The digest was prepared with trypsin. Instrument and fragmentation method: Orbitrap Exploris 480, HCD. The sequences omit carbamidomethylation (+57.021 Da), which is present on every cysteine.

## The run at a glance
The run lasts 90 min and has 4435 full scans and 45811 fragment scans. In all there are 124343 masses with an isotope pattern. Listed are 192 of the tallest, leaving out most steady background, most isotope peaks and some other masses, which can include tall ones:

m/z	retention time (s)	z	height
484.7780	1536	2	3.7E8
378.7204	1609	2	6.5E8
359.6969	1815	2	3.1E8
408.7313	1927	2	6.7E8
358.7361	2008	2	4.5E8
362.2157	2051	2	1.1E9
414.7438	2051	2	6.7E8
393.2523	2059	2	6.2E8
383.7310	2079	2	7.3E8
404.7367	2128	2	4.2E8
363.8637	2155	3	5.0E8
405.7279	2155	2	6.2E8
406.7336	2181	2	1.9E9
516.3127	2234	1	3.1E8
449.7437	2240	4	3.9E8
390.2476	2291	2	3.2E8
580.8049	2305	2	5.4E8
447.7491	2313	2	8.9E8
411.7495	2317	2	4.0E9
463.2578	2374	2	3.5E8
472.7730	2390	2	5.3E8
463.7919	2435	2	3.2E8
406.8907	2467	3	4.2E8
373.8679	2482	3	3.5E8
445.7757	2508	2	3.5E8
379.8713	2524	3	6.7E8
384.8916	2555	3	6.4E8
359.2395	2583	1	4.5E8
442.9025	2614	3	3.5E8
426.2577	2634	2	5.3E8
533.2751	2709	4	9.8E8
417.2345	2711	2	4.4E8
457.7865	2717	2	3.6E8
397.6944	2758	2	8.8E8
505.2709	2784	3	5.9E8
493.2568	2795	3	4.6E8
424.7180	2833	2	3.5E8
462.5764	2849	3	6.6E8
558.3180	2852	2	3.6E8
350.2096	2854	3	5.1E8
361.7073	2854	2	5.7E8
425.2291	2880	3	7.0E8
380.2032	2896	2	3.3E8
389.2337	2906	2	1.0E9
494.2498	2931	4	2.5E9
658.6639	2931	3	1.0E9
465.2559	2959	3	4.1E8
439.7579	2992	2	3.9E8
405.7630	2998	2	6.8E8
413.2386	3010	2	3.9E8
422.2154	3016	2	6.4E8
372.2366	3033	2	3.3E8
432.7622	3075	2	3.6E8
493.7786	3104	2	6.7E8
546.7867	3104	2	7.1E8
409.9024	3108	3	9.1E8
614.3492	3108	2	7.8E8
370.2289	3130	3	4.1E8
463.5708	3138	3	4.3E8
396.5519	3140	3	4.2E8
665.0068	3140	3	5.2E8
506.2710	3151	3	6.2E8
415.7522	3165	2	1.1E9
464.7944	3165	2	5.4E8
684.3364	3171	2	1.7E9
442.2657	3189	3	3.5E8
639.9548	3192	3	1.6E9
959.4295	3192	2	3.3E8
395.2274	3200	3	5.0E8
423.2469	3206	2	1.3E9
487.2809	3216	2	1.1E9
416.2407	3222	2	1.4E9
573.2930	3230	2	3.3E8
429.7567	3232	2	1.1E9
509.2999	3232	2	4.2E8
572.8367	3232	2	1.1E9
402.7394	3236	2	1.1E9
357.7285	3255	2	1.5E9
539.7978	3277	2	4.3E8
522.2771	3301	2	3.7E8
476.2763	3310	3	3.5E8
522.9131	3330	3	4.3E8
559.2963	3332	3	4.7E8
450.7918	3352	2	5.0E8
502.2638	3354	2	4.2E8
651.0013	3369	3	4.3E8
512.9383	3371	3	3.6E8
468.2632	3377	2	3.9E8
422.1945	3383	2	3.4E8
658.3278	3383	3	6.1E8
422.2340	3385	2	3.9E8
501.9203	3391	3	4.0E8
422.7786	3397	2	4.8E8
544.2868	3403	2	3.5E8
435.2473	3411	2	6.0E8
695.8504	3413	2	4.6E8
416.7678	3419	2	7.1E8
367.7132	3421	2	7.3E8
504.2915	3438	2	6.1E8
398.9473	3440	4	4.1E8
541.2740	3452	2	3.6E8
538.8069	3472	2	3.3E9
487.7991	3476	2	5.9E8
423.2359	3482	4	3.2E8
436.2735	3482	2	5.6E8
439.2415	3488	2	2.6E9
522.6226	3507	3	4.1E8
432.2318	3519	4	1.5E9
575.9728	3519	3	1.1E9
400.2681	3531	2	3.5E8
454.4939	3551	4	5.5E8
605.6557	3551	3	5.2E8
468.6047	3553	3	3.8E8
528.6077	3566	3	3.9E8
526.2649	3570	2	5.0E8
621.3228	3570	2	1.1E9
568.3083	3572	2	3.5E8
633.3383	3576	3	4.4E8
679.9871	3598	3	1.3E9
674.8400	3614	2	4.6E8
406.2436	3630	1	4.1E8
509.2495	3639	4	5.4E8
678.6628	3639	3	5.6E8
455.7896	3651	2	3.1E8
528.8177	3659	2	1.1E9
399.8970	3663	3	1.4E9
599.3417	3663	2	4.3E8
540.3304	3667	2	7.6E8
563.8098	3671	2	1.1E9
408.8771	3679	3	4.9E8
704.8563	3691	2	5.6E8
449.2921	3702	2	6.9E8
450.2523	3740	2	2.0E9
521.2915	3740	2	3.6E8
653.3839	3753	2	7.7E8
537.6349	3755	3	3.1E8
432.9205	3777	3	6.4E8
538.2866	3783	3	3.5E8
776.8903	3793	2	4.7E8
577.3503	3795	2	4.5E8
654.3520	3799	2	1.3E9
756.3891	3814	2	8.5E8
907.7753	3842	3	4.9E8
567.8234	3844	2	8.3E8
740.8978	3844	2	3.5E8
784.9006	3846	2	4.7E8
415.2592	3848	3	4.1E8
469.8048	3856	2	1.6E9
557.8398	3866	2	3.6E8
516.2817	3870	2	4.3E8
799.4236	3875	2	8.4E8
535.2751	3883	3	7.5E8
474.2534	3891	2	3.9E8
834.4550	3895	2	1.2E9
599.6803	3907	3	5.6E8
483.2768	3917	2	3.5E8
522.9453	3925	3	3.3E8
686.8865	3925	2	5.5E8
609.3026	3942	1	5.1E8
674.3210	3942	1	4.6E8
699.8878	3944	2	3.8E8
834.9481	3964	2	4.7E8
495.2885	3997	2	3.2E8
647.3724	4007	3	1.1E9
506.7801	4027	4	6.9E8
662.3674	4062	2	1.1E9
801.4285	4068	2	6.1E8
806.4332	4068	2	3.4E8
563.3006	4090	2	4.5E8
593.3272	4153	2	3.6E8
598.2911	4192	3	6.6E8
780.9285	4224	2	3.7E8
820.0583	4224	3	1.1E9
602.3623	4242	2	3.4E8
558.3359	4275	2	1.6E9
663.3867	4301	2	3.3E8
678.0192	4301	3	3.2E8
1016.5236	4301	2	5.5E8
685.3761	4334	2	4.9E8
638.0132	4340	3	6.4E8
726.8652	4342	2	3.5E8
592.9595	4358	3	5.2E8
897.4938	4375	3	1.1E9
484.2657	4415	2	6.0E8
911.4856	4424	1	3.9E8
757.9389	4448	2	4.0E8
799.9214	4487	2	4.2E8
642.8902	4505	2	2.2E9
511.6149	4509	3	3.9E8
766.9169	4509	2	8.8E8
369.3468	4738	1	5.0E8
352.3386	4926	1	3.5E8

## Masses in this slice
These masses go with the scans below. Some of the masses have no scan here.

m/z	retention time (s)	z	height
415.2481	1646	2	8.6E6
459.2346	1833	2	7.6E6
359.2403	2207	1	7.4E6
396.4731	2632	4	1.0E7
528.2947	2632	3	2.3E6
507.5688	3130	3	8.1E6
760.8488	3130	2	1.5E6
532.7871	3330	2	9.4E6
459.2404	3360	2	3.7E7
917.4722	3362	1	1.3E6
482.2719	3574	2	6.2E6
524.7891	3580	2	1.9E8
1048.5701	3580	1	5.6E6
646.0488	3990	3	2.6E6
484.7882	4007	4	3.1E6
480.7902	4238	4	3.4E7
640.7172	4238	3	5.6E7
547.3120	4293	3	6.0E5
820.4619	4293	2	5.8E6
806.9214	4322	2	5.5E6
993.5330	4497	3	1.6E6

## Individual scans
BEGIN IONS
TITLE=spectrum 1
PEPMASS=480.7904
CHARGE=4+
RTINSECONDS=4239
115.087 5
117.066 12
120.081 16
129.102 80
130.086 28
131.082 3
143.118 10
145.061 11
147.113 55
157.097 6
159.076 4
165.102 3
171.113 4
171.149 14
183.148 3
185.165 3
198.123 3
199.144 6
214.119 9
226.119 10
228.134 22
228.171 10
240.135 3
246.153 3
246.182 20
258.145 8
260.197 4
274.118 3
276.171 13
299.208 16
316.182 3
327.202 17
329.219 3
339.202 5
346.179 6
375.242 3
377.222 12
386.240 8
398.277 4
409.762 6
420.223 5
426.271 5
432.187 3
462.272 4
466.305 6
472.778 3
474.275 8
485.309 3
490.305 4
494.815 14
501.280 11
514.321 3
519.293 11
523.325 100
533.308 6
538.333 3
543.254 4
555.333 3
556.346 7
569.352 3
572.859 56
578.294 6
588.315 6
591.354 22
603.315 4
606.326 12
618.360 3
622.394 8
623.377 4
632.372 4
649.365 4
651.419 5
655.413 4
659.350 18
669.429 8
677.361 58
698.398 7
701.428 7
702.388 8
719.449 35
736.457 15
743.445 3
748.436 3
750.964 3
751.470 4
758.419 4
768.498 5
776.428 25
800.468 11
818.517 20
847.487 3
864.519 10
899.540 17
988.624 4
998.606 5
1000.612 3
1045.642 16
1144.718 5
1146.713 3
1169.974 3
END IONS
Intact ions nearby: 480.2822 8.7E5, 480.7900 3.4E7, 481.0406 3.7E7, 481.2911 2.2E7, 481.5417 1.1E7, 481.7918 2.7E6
Call: GSFKVSAVVGGLVKTIMVK, very strong
Fragment annotation:
147.11,y1
246.18,y2
377.22,y3
490.31,y4
591.35,y5
719.45,y6
818.52,y7
409.76,y7^2
466.31,y8^2
988.62,y9
494.82,y9^2
1045.64,y10
523.33,y10^2
1144.72,y11
572.86,y11^2
622.39,y12^2
701.43,y14^2
750.96,y15^2
145.06,b2
420.22,b4
519.29,b5
606.33,b6
677.36,b7
776.43,b8
129.10,y1-18
130.09,y1-17
228.17,y2-18
514.32,y10-18^2
274.12,b3-18
501.28,b5-18
588.32,b6-18
659.35,b7-18
758.42,b8-18
117.07,a2
649.37,a7
748.44,a8
131.08,int SA-28
143.12,int AV-28
157.10,int VG
159.08,int SA
171.11,int AV
171.15,int VV-28
199.14,int VV
214.12,int VGG
228.13,int GGL
240.14,int VSA-18
258.15,int VSA
276.17,int FK
327.20,int AVVG
329.22,int VKT
346.18,int TIM
375.24,int FKV
386.24,int KVSA
398.28,int GLVK
462.27,int SFKV
474.28,int KTIM
120.08,imm. F
751.47,y15^2 isotope

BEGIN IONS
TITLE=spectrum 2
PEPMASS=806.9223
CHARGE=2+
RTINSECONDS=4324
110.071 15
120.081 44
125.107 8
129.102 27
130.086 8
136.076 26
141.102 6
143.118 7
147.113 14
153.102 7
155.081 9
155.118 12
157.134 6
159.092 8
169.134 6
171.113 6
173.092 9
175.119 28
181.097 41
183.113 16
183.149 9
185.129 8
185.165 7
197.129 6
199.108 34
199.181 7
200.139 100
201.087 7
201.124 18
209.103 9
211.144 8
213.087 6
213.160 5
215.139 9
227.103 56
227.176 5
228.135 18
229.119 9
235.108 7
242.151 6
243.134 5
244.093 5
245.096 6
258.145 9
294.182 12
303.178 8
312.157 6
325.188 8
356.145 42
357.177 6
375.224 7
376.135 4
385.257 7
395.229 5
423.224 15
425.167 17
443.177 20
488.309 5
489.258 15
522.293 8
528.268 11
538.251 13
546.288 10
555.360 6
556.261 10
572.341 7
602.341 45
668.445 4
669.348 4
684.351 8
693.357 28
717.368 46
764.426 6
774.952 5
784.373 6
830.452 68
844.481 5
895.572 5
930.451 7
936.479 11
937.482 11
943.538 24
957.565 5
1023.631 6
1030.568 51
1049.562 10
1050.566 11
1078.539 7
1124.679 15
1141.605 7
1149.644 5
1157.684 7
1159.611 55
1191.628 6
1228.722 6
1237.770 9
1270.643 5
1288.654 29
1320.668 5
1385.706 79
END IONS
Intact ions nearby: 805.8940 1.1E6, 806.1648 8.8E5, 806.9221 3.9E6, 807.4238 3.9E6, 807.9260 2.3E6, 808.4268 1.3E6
Call: NLPEESIIDLWQR, very strong
Fragment annotation:
175.12,y1
303.18,y2
489.26,y3
602.34,y4
717.37,y5
830.45,y6
943.54,y7
1030.57,y8
1159.61,y9
1288.65,y10
1385.71,y11
693.36,y11^2
228.14,b2
325.19,b3
1141.61,y9-18
1270.64,y10-18
684.35,y11-18^2
200.14,a2
183.11,int SI-18
183.15,int LP-28
199.11,int PE-28
199.18,int II-28
201.12,int SI
211.14,int LP
227.10,int PE
227.18,int II
229.12,int ID
356.15,int PEE
443.18,int PEES
556.26,int PEESI
669.35,int PEESII
159.09,imm. W

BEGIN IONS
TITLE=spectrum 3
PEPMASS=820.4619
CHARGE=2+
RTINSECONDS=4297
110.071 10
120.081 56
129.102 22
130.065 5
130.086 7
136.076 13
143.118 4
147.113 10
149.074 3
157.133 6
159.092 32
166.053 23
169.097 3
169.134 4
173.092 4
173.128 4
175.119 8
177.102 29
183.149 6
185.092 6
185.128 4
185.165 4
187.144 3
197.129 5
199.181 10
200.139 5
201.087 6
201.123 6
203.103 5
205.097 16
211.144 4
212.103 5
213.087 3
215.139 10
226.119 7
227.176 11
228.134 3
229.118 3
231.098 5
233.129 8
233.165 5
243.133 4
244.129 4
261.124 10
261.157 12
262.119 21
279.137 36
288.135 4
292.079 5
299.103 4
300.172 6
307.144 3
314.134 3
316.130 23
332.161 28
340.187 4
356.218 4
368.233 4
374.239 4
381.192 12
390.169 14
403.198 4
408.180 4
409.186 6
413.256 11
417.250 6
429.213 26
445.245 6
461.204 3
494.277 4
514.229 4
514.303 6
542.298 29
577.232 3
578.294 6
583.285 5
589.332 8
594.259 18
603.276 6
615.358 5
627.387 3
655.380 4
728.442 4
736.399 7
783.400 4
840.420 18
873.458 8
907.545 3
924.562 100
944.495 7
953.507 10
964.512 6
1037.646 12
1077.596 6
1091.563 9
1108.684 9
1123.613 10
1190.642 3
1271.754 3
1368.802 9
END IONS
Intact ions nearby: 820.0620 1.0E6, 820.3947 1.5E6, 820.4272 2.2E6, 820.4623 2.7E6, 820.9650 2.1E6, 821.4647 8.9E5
Call: EAAPYAIPVLGVNLGR, very strong
Fragment annotation:
175.12,y1
615.36,y6
728.44,y7
924.56,y9
1037.65,y10
1108.68,y11
1271.75,y12
1368.80,y13
201.09,b2
603.28,b6
514.23,b5-18
173.09,a2
244.13,a3
136.08,imm. Y
Probably co-isolated: GFGFITTEEGNDVFAHFSQINK [z=3] - y1 147.11, b2 205.10, y2 261.16, b3 262.12, y3 374.24, b4 409.19, y5 589.33, y6 736.40, y7 873.46, y8 944.50, y9 1091.56

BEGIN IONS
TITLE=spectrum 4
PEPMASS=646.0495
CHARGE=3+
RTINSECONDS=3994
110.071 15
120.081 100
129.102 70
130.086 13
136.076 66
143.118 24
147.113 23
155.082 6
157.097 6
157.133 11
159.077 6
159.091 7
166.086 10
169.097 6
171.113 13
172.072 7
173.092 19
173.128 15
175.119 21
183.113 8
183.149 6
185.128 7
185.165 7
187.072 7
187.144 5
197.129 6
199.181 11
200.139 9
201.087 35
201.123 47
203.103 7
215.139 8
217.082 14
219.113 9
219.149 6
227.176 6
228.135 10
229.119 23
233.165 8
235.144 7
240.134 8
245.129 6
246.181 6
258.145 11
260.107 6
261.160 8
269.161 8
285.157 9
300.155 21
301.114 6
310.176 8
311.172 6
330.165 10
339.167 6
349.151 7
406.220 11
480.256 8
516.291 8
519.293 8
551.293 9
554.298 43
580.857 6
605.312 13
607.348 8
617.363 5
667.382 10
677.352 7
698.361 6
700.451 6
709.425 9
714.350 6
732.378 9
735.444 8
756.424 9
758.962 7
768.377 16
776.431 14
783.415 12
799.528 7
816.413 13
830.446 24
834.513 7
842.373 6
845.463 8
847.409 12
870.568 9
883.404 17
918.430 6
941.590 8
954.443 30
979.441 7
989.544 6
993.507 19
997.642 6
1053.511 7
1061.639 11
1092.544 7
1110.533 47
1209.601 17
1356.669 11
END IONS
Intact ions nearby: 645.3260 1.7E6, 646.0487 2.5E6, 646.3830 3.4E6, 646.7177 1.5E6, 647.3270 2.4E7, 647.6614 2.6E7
Relative to scan 1, the neutral mass is about 15.99 Da heavier. Shared peaks include that scan's b5, b8, y1 and y2. Moved by the same mass, divided by the ion's charge: scan 1's y5 to 607.35, y6 to 735.44, y7 to 834.51, y10 to 1061.64, y11^2 to 580.86.
Call: GSFKVSAVVGGLVKTIM[Oxidation]VK, very strong
Fragment annotation:
147.11,y1
246.18,y2
607.35,y5
735.44,y6
834.51,y7
1061.64,y10
580.86,y11^2
709.43,y14^2
758.96,y15^2
519.29,b5
776.43,b8
989.54,b11
129.10,y1-18
130.09,y1-17
997.64,y10-64
120.08,imm. F

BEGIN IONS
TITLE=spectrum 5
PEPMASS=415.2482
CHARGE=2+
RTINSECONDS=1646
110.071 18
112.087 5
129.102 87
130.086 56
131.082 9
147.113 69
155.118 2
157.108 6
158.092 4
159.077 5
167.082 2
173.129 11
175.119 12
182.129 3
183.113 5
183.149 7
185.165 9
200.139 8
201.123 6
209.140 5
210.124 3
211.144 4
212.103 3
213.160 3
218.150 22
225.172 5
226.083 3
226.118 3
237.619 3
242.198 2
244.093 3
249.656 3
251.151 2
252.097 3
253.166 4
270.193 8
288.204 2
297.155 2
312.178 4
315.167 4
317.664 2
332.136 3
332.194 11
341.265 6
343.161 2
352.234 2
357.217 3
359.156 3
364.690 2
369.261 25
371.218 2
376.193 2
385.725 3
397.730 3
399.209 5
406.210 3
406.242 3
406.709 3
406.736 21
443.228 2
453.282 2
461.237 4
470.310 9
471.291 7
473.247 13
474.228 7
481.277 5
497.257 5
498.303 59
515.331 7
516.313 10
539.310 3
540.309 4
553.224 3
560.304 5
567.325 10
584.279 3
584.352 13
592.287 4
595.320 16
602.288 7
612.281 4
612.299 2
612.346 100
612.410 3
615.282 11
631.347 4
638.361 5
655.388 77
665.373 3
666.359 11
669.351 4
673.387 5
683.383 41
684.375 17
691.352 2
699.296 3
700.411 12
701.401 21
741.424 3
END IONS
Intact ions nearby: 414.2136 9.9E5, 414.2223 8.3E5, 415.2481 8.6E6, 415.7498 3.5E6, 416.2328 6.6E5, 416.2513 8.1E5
Call: RIVENAK, very strong
Fragment annotation:
147.11,y1
218.15,y2
332.19,y3
461.24,y4
560.30,y5
673.39,y6
270.19,b2
369.26,b3
498.30,b4
249.66,b4^2
612.35,b5
683.38,b6
129.10,y1-18
130.09,y1-17
200.14,y2-18
201.12,y2-17
315.17,y3-17
443.23,y4-18
253.17,b2-17
352.23,b3-17
481.28,b4-17
595.32,b5-17
665.37,b6-18
666.36,b6-17
242.20,a2
341.27,a3
470.31,a4
584.35,a5
655.39,a6
406.24,parent-18^2
406.74,parent-17^2
185.17,int IV-28
213.16,int IV
226.08,int EN-18
244.09,int EN
343.16,int VEN
112.09,imm. R-17

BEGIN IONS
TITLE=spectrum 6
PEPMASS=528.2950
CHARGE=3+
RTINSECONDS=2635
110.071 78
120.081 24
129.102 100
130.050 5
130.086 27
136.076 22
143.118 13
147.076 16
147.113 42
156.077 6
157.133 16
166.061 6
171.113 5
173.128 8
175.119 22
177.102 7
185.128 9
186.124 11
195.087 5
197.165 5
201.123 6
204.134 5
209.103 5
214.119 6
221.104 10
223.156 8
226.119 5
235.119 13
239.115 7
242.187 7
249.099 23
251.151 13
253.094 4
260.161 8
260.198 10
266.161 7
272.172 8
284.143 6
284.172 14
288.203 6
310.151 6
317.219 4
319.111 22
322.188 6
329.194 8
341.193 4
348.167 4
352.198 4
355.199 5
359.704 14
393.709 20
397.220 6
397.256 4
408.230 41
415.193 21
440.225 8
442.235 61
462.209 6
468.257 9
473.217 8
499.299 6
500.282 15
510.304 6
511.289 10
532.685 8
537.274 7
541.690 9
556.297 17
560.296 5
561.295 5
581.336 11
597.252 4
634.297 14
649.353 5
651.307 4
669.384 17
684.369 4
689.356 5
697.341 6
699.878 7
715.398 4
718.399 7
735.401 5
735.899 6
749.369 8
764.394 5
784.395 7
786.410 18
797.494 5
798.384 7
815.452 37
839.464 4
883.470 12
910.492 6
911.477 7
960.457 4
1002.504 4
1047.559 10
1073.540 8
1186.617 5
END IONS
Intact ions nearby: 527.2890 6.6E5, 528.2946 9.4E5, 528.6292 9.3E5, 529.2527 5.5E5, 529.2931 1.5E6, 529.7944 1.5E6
Call: IATHLHAEEAIIHK, very strong
Fragment annotation:
147.11,y1
284.17,y2
397.26,y3
839.46,y7
910.49,y8
1047.56,y9
649.35,y11^2
699.88,y12^2
735.40,y13^2
185.13,b2
1002.50,b9
1073.54,b10
537.27,b10^2
1186.62,b11
129.10,y1-18
130.09,y1-17
266.16,y2-18
157.13,a2
310.15,int ATH
322.19,int LHA
352.20,int THL
110.07,imm. H
735.90,y13^2 isotope

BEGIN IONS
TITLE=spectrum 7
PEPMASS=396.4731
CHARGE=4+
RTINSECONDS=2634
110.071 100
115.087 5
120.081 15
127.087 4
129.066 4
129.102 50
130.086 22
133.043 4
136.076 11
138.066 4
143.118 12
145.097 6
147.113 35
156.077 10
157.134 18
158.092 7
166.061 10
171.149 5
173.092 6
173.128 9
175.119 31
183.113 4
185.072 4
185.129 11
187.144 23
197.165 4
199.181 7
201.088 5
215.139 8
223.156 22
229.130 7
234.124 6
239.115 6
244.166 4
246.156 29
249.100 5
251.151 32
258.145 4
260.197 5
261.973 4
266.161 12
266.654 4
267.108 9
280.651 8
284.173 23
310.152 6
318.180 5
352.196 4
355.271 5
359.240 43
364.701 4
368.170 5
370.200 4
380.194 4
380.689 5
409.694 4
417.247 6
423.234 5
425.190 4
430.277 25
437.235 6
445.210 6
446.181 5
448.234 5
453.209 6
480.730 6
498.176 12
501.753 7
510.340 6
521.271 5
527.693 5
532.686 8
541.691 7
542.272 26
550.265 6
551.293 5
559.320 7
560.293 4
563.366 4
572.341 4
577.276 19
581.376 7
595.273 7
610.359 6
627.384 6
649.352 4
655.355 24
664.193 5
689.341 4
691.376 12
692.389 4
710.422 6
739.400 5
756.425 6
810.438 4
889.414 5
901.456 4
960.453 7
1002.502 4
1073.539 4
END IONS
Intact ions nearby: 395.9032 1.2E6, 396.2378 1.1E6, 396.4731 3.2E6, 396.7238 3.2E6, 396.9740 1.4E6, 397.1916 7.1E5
The same neutral mass as scan 6, in a different charge state and at about the same time. The peaks in common include that scan's b2, b9, b10, y1, y2 and y11^2.
Call: IATHLHAEEAIIHK, very strong
Fragment annotation:
147.11,y1
284.17,y2
510.34,y4
581.38,y5
710.42,y6
649.35,y11^2
185.13,b2
423.23,b4
437.24,b8^2
1002.50,b9
501.75,b9^2
1073.54,b10
129.10,y1-18
130.09,y1-17
266.16,y2-18
157.13,a2
310.15,int ATH
352.20,int THL
110.07,imm. H

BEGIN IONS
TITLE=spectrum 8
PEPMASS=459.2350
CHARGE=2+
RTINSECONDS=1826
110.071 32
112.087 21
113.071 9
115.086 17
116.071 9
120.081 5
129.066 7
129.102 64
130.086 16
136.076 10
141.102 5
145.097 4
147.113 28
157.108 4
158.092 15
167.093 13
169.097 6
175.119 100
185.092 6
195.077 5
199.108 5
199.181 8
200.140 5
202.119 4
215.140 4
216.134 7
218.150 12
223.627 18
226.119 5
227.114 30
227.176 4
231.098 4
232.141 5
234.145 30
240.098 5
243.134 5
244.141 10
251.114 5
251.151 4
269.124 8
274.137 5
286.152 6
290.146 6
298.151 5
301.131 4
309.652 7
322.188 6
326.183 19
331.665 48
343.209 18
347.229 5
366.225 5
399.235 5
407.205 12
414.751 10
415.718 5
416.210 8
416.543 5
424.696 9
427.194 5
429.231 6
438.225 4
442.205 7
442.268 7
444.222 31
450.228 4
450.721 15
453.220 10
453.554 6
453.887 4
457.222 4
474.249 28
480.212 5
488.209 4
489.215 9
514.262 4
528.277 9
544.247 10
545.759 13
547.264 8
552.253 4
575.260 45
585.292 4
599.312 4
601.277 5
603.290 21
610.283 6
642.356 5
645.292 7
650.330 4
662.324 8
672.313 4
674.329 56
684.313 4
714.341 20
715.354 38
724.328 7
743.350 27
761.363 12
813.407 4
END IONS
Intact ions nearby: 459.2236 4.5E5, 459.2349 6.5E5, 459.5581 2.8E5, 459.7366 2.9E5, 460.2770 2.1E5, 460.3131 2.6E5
Call: SRAEMPAR, very strong
Fragment annotation:
175.12,y1
343.21,y3
474.25,y4
603.29,y5
674.33,y6
415.72,y7^2
244.14,b2
444.22,b4
575.26,b5
672.31,b6
743.35,b7
157.11,y1-18
158.09,y1-17
326.18,y3-17
457.22,y4-17
813.41,y7-17
407.21,y7-17^2
227.11,b2-17
298.15,b3-17
427.19,b4-17
547.26,a5
715.35,a7
450.23,parent-18^2
450.72,parent-17^2
112.09,imm. R-17

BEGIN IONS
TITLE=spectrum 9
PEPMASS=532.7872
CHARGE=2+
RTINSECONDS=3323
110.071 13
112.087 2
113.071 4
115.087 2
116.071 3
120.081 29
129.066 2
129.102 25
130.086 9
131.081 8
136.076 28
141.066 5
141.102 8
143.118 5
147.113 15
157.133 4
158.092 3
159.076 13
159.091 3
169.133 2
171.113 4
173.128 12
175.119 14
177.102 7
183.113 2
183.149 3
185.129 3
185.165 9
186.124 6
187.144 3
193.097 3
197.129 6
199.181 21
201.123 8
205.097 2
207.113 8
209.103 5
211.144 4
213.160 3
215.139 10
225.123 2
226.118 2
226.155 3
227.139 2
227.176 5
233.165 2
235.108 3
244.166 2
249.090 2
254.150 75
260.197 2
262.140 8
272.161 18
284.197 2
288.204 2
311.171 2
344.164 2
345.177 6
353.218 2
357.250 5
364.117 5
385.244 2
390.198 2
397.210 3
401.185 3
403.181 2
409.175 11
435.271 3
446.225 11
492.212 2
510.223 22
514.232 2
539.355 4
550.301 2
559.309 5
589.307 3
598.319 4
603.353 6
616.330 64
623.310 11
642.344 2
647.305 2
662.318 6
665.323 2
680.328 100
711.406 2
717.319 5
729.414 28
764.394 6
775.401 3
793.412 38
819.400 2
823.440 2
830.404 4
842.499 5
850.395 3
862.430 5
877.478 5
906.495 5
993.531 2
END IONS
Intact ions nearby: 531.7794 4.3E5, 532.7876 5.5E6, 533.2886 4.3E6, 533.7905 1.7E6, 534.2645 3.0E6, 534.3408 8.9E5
Call: ASLIGLTM[Oxidation]DK, very strong
Fragment annotation:
147.11,y1
262.14,y2
409.18,y3
510.22,y4
623.31,y5
680.33,y6
793.41,y7
397.21,y7^2
906.50,y8
993.53,y9
159.08,b2
272.16,b3
385.24,b4
129.10,y1-18
130.09,y1-17
345.18,y3-64
446.23,y4-64
492.21,y4-18
559.31,y5-64
616.33,y6-64
662.32,y6-18
729.41,y7-64
775.40,y7-18
842.50,y8-64
141.07,b2-18
254.15,b3-18
131.08,a2
244.17,a3
357.25,a4
143.12,int IG-28
171.11,int IG
173.13,int SL-28
183.11,int SL-18
187.14,int LT-28
197.13,int LT-18
199.18,int LI-28
201.12,int SL
215.14,int LT
227.18,int LI
249.09,int TM[Oxidation]
284.20,int LIG
364.12,int TM[Oxidation]D

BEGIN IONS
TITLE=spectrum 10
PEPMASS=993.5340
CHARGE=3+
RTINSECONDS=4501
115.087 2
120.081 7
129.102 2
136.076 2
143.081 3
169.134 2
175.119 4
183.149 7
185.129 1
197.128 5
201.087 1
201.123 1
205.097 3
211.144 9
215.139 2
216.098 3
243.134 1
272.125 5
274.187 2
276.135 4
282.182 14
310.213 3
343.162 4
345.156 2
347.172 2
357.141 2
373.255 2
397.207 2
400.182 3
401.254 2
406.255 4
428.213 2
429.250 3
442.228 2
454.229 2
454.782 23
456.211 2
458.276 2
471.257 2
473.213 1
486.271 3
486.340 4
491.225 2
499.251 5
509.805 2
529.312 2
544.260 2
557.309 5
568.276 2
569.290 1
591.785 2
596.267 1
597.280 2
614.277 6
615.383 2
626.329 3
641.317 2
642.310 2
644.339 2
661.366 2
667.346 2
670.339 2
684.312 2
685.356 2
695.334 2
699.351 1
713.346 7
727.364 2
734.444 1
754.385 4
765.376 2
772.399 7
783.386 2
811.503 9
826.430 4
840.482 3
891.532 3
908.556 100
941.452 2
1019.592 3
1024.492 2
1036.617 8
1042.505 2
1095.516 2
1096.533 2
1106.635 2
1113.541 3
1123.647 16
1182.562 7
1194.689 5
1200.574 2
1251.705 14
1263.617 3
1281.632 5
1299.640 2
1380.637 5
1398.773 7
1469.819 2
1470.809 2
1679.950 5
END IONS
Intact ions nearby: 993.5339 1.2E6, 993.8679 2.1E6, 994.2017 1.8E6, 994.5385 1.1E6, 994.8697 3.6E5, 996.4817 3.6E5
Call: AAEAGVDVIDTASVPLAFGASQPPVELVVR, very strong
Fragment annotation:
175.12,y1
274.19,y2
373.26,y3
486.34,y4
615.38,y5
811.50,y7
406.26,y7^2
908.56,y8
454.78,y8^2
1036.62,y9
1123.65,y10
1194.69,y11
1251.71,y12
1398.77,y13
1469.82,y14
1679.95,y16
840.48,y16^2
143.08,b2
272.13,b3
343.16,b4
400.18,b5
499.25,b6
614.28,b7
713.35,b8
826.43,b9
941.45,b10
1042.51,b11
1113.54,b12
1200.57,b13
1299.64,b14
891.53,y8-17
1019.59,y9-17
509.81,y9-18^2
596.27,b7-18
695.33,b8-18
1024.49,b11-18
1182.56,b13-18
1281.63,b14-18
115.09,a2
471.26,a6
685.36,a8
169.13,int VP-28
183.15,int PL-28
185.13,int LA
197.13,int VP
201.09,int AE
205.10,int FG
211.14,int PL
215.14,int EL-28
216.10,int SQ
243.13,int EL
276.14,int AFG
282.18,int PLA
310.21,int VPL
347.17,int AFGA
429.25,int PLAF
486.27,int PLAFG
557.31,int PLAFGA
120.08,imm. F

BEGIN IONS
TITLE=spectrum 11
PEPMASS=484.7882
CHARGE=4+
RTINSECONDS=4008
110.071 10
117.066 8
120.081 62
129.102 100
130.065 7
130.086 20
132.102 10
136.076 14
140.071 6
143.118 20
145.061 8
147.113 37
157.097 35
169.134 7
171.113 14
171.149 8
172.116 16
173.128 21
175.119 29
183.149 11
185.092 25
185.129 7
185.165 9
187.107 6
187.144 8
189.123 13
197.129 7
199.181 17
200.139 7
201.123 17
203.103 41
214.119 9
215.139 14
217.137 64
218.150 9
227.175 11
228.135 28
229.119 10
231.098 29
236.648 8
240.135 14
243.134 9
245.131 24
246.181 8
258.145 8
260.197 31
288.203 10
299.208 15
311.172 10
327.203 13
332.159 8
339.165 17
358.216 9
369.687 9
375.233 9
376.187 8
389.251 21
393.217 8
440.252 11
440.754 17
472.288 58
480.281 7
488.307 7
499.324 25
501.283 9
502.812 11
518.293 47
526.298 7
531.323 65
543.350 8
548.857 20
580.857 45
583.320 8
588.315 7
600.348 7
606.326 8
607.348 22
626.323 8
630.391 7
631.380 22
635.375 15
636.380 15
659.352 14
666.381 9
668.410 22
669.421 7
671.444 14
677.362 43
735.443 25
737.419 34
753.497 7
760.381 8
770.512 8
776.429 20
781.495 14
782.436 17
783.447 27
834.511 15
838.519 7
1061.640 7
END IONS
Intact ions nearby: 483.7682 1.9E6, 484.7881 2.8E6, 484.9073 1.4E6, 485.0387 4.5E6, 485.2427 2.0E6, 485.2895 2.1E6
The same neutral mass as scan 4, at another charge and at about the same time. Recurring here: that scan's b8, y1, y2, y5, y6, y7, y10 and y11^2.
Call: GSFKVSAVVGGLVKTIM[Oxidation]VK, very strong
Fragment annotation:
147.11,y1
246.18,y2
393.22,y3
607.35,y5
735.44,y6
834.51,y7
502.81,y9^2
1061.64,y10
531.32,y10^2
580.86,y11^2
630.39,y12^2
145.06,b2
606.33,b6
677.36,b7
776.43,b8
129.10,y1-18
130.09,y1-17
376.19,y3-17
543.35,y5-64
671.44,y6-64
770.51,y7-64
499.32,y10-64^2
548.86,y11-64^2
501.28,b5-18
588.32,b6-18
659.35,b7-18
117.07,a2
480.28,parent-18^4
214.12,int VGG
228.14,int GGL
240.14,int VSA-18
258.15,int VSA
327.20,int AVVG
120.08,imm. F

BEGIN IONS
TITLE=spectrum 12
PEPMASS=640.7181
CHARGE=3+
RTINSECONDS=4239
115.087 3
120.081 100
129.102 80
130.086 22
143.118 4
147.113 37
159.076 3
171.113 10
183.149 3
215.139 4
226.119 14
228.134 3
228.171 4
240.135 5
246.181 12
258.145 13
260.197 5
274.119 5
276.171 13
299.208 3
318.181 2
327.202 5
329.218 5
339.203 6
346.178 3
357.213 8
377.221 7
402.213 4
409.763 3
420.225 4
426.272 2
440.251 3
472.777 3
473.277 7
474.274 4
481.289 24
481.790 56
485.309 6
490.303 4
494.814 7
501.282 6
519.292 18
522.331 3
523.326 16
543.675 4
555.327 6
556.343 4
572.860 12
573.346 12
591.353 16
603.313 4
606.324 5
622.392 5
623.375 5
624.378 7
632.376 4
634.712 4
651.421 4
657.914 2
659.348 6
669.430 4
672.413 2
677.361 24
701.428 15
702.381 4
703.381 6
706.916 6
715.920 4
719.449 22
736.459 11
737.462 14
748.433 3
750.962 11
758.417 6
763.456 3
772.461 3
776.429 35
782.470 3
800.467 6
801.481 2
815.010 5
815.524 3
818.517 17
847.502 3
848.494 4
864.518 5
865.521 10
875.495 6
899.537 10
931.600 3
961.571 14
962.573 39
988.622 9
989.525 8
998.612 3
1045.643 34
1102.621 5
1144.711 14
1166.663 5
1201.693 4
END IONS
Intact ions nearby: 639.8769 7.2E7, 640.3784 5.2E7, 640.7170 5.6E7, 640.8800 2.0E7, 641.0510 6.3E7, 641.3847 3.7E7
The same neutral mass as scan 1, in a different charge state and at about the same time. The peaks in common include that scan's y9^2, y10, y10^2, y11, y11^2, y12^2, y14^2 and y15^2.
Call: GSFKVSAVVGGLVKTIMVK, very strong
Fragment annotation:
147.11,y1
246.18,y2
377.22,y3
490.30,y4
591.35,y5
719.45,y6
818.52,y7
409.76,y7^2
931.60,y8
988.62,y9
494.81,y9^2
1045.64,y10
523.33,y10^2
1144.71,y11
572.86,y11^2
622.39,y12^2
657.91,y13^2
701.43,y14^2
750.96,y15^2
815.01,y16^2
543.68,y16^3
420.23,b4
519.29,b5
606.32,b6
677.36,b7
776.43,b8
875.50,b9
1102.62,b12
1201.69,b13
715.92,b15^2
772.46,b16^2
129.10,y1-18
130.09,y1-17
228.17,y2-18
473.28,y4-17
573.35,y5-18
274.12,b3-18
402.21,b4-18
501.28,b5-18
659.35,b7-18
758.42,b8-18
706.92,b15-18^2
763.46,b16-18^2
748.43,a8
847.50,a9
634.71,parent-18^3
143.12,int AV-28
159.08,int SA
171.11,int AV
215.14,int TI
228.13,int GGL
240.14,int VSA-18
258.15,int VSA
276.17,int FK
327.20,int AVVG
329.22,int VKT
346.18,int TIM
357.21,int VSAV
474.27,int KTIM
120.08,imm. F

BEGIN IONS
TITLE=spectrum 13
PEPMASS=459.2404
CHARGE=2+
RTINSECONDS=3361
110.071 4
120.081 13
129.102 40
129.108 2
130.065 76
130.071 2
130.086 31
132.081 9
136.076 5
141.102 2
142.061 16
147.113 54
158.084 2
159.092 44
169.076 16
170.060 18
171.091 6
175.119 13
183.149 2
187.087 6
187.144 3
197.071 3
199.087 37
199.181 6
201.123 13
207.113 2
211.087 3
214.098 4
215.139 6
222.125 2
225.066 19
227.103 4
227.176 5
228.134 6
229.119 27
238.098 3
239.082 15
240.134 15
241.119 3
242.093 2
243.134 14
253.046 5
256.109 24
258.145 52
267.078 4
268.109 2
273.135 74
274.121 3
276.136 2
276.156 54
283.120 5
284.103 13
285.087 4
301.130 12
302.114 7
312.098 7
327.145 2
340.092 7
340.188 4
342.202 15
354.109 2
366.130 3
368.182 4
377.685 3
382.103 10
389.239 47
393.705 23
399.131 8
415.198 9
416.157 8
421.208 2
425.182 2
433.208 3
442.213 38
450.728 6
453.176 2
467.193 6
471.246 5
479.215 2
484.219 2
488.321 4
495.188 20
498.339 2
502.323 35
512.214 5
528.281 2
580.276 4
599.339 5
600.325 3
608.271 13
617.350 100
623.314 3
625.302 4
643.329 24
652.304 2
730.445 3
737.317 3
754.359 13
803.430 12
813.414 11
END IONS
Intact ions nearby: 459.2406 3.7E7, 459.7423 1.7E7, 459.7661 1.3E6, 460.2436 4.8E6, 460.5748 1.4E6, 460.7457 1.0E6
Call: NWDIIEK, very strong
Fragment annotation:
147.11,y1
276.16,y2
389.24,y3
502.32,y4
617.35,y5
803.43,y6
301.13,b2
416.16,b3
129.10,y1-18
130.09,y1-17
258.15,y2-18
599.34,y5-18
600.33,y5-17
393.71,y6-17^2
283.12,b2-18
284.10,b2-17
399.13,b3-17
512.21,b4-17
625.30,b5-17
273.14,a2
450.73,parent-17^2
199.18,int II-28
201.12,int DI-28
215.14,int IE-28
227.18,int II
229.12,int DI
243.13,int IE
274.12,int WD-28
302.11,int WD
342.20,int DII
415.20,int WDI
471.25,int DIIE
528.28,int WDII
159.09,imm. W

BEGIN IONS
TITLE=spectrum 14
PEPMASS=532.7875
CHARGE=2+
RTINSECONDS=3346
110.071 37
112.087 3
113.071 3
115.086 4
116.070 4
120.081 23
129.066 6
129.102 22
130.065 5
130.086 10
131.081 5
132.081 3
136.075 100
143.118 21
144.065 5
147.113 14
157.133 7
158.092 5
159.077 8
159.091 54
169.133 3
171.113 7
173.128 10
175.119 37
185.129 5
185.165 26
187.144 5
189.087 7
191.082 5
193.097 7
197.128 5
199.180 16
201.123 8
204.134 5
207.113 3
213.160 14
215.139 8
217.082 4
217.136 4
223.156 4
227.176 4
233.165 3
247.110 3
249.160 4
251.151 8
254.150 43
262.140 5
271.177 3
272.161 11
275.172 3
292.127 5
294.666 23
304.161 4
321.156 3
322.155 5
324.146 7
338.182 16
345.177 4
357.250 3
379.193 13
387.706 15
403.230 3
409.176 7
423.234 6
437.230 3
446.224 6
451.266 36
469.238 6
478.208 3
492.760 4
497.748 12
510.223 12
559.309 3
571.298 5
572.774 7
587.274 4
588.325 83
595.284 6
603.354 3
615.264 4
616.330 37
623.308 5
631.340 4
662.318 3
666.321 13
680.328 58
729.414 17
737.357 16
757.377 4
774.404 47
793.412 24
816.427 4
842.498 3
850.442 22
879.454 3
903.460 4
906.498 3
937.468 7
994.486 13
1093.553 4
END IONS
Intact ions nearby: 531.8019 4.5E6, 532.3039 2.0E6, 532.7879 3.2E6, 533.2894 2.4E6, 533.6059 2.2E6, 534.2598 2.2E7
The same precursor as scan 9 and at about the same time. Recurring here: that scan's y1, y2, y3, y4, y5, y6, y7 and y8.
Call: ASLIGLTM[Oxidation]DK, very strong
Fragment annotation:
147.11,y1
262.14,y2
409.18,y3
510.22,y4
623.31,y5
680.33,y6
793.41,y7
906.50,y8
159.08,b2
272.16,b3
129.10,y1-18
130.09,y1-17
345.18,y3-64
446.22,y4-64
559.31,y5-64
616.33,y6-64
662.32,y6-18
729.41,y7-64
842.50,y8-64
254.15,b3-18
131.08,a2

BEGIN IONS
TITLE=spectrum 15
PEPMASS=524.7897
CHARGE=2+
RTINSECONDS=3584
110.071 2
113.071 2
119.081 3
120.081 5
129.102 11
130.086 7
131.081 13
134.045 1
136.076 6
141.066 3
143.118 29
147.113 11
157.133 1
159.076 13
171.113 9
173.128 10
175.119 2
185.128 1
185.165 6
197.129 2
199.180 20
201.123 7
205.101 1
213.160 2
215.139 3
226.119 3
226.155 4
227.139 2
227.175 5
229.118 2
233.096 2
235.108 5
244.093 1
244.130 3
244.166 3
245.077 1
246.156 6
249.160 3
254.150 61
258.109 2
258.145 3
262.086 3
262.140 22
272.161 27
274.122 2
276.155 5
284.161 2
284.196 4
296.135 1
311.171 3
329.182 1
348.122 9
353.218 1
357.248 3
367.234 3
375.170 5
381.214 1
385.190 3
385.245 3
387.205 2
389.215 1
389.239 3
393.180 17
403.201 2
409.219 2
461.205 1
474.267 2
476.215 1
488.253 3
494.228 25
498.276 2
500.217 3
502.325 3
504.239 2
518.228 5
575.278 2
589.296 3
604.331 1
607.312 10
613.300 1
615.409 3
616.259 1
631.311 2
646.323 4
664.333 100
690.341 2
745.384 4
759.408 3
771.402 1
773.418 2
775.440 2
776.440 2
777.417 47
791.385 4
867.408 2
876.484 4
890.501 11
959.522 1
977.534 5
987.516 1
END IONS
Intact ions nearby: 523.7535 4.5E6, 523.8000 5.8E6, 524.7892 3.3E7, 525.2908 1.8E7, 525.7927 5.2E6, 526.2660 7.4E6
Compared with scan 9, this peptide measures about 15.99 Da lighter. The peaks in common include that scan's b2, b3, b4, y1 and y2. Shifted by that mass: that scan's y3 to 393.18, y4 to 494.23, y5 to 607.31, y6 to 664.33, y7 to 777.42.
Call: ASLIGLTMDK, very strong
Fragment annotation:
147.11,y1
262.14,y2
393.18,y3
494.23,y4
607.31,y5
664.33,y6
777.42,y7
389.22,y7^2
890.50,y8
977.53,y9
159.08,b2
272.16,b3
385.25,b4
129.10,y1-18
130.09,y1-17
244.13,y2-18
375.17,y3-18
476.22,y4-18
589.30,y5-18
646.32,y6-18
759.41,y7-18
959.52,y9-18
141.07,b2-18
254.15,b3-18
367.23,b4-18
131.08,a2
244.17,a3
357.25,a4
143.12,int IG-28
171.11,int IG
173.13,int SL-28
197.13,int LT-18
199.18,int LI-28
201.12,int SL
205.10,int TM-28
215.14,int LT
227.18,int LI
233.10,int TM
284.20,int LIG
348.12,int TMD
403.20,int GLTM
461.21,int LTMD

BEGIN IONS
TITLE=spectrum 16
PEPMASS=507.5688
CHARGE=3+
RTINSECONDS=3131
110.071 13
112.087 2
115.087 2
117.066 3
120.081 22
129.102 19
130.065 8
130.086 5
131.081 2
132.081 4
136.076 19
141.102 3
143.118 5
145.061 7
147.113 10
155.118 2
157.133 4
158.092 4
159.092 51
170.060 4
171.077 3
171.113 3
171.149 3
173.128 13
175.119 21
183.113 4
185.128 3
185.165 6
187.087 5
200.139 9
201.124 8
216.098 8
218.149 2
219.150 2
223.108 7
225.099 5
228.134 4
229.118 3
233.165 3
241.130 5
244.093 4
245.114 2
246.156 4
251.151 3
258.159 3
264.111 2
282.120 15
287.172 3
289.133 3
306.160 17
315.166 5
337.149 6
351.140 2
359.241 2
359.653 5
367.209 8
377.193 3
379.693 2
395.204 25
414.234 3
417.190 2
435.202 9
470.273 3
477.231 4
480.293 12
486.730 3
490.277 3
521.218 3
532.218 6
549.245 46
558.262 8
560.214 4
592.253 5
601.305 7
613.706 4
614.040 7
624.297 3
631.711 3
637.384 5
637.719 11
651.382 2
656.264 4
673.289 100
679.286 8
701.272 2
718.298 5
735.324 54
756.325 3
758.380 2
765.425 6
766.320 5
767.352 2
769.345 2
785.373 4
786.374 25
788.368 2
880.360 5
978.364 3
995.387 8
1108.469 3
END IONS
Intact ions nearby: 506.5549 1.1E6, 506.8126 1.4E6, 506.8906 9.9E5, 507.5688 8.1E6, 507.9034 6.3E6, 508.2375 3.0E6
Call: TREGNDLWNEMR, very strong
Fragment annotation:
175.12,y1
306.16,y2
435.20,y3
549.25,y4
735.32,y5
258.16,b2
558.26,b5
673.29,b6
337.15,b6^2
786.37,b7
486.73,b8^2
158.09,y1-17
289.13,y2-17
417.19,y3-18
532.22,y4-17
718.30,y5-17
359.65,y5-17^2
241.13,b2-17
656.26,b6-17
769.35,b7-17
758.38,a7
201.12,int DL-28
216.10,int NE-28
229.12,int DL
244.09,int NE
112.09,imm. R-17
159.09,imm. W

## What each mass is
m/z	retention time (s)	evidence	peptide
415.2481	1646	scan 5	RIVENAK
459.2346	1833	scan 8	SRAEMPAR
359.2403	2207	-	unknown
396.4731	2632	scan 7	IATHLHAEEAIIHK
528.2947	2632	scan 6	IATHLHAEEAIIHK
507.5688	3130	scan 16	TREGNDLWNEMR
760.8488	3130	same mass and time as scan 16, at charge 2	TREGNDLWNEMR
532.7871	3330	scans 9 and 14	ASLIGLTM[Oxidation]DK
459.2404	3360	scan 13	NWDIIEK
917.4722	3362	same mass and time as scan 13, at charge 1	NWDIIEK
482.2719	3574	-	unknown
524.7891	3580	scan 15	ASLIGLTMDK
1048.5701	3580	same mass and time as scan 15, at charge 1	ASLIGLTMDK
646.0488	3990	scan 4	GSFKVSAVVGGLVKTIM[Oxidation]VK
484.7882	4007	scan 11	GSFKVSAVVGGLVKTIM[Oxidation]VK
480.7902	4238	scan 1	GSFKVSAVVGGLVKTIMVK
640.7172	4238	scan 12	GSFKVSAVVGGLVKTIMVK
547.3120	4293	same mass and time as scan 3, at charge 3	EAAPYAIPVLGVNLGR
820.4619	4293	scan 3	EAAPYAIPVLGVNLGR
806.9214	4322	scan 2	NLPEESIIDLWQR
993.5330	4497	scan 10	AAEAGVDVIDTASVPLAFGASQPPVELVVR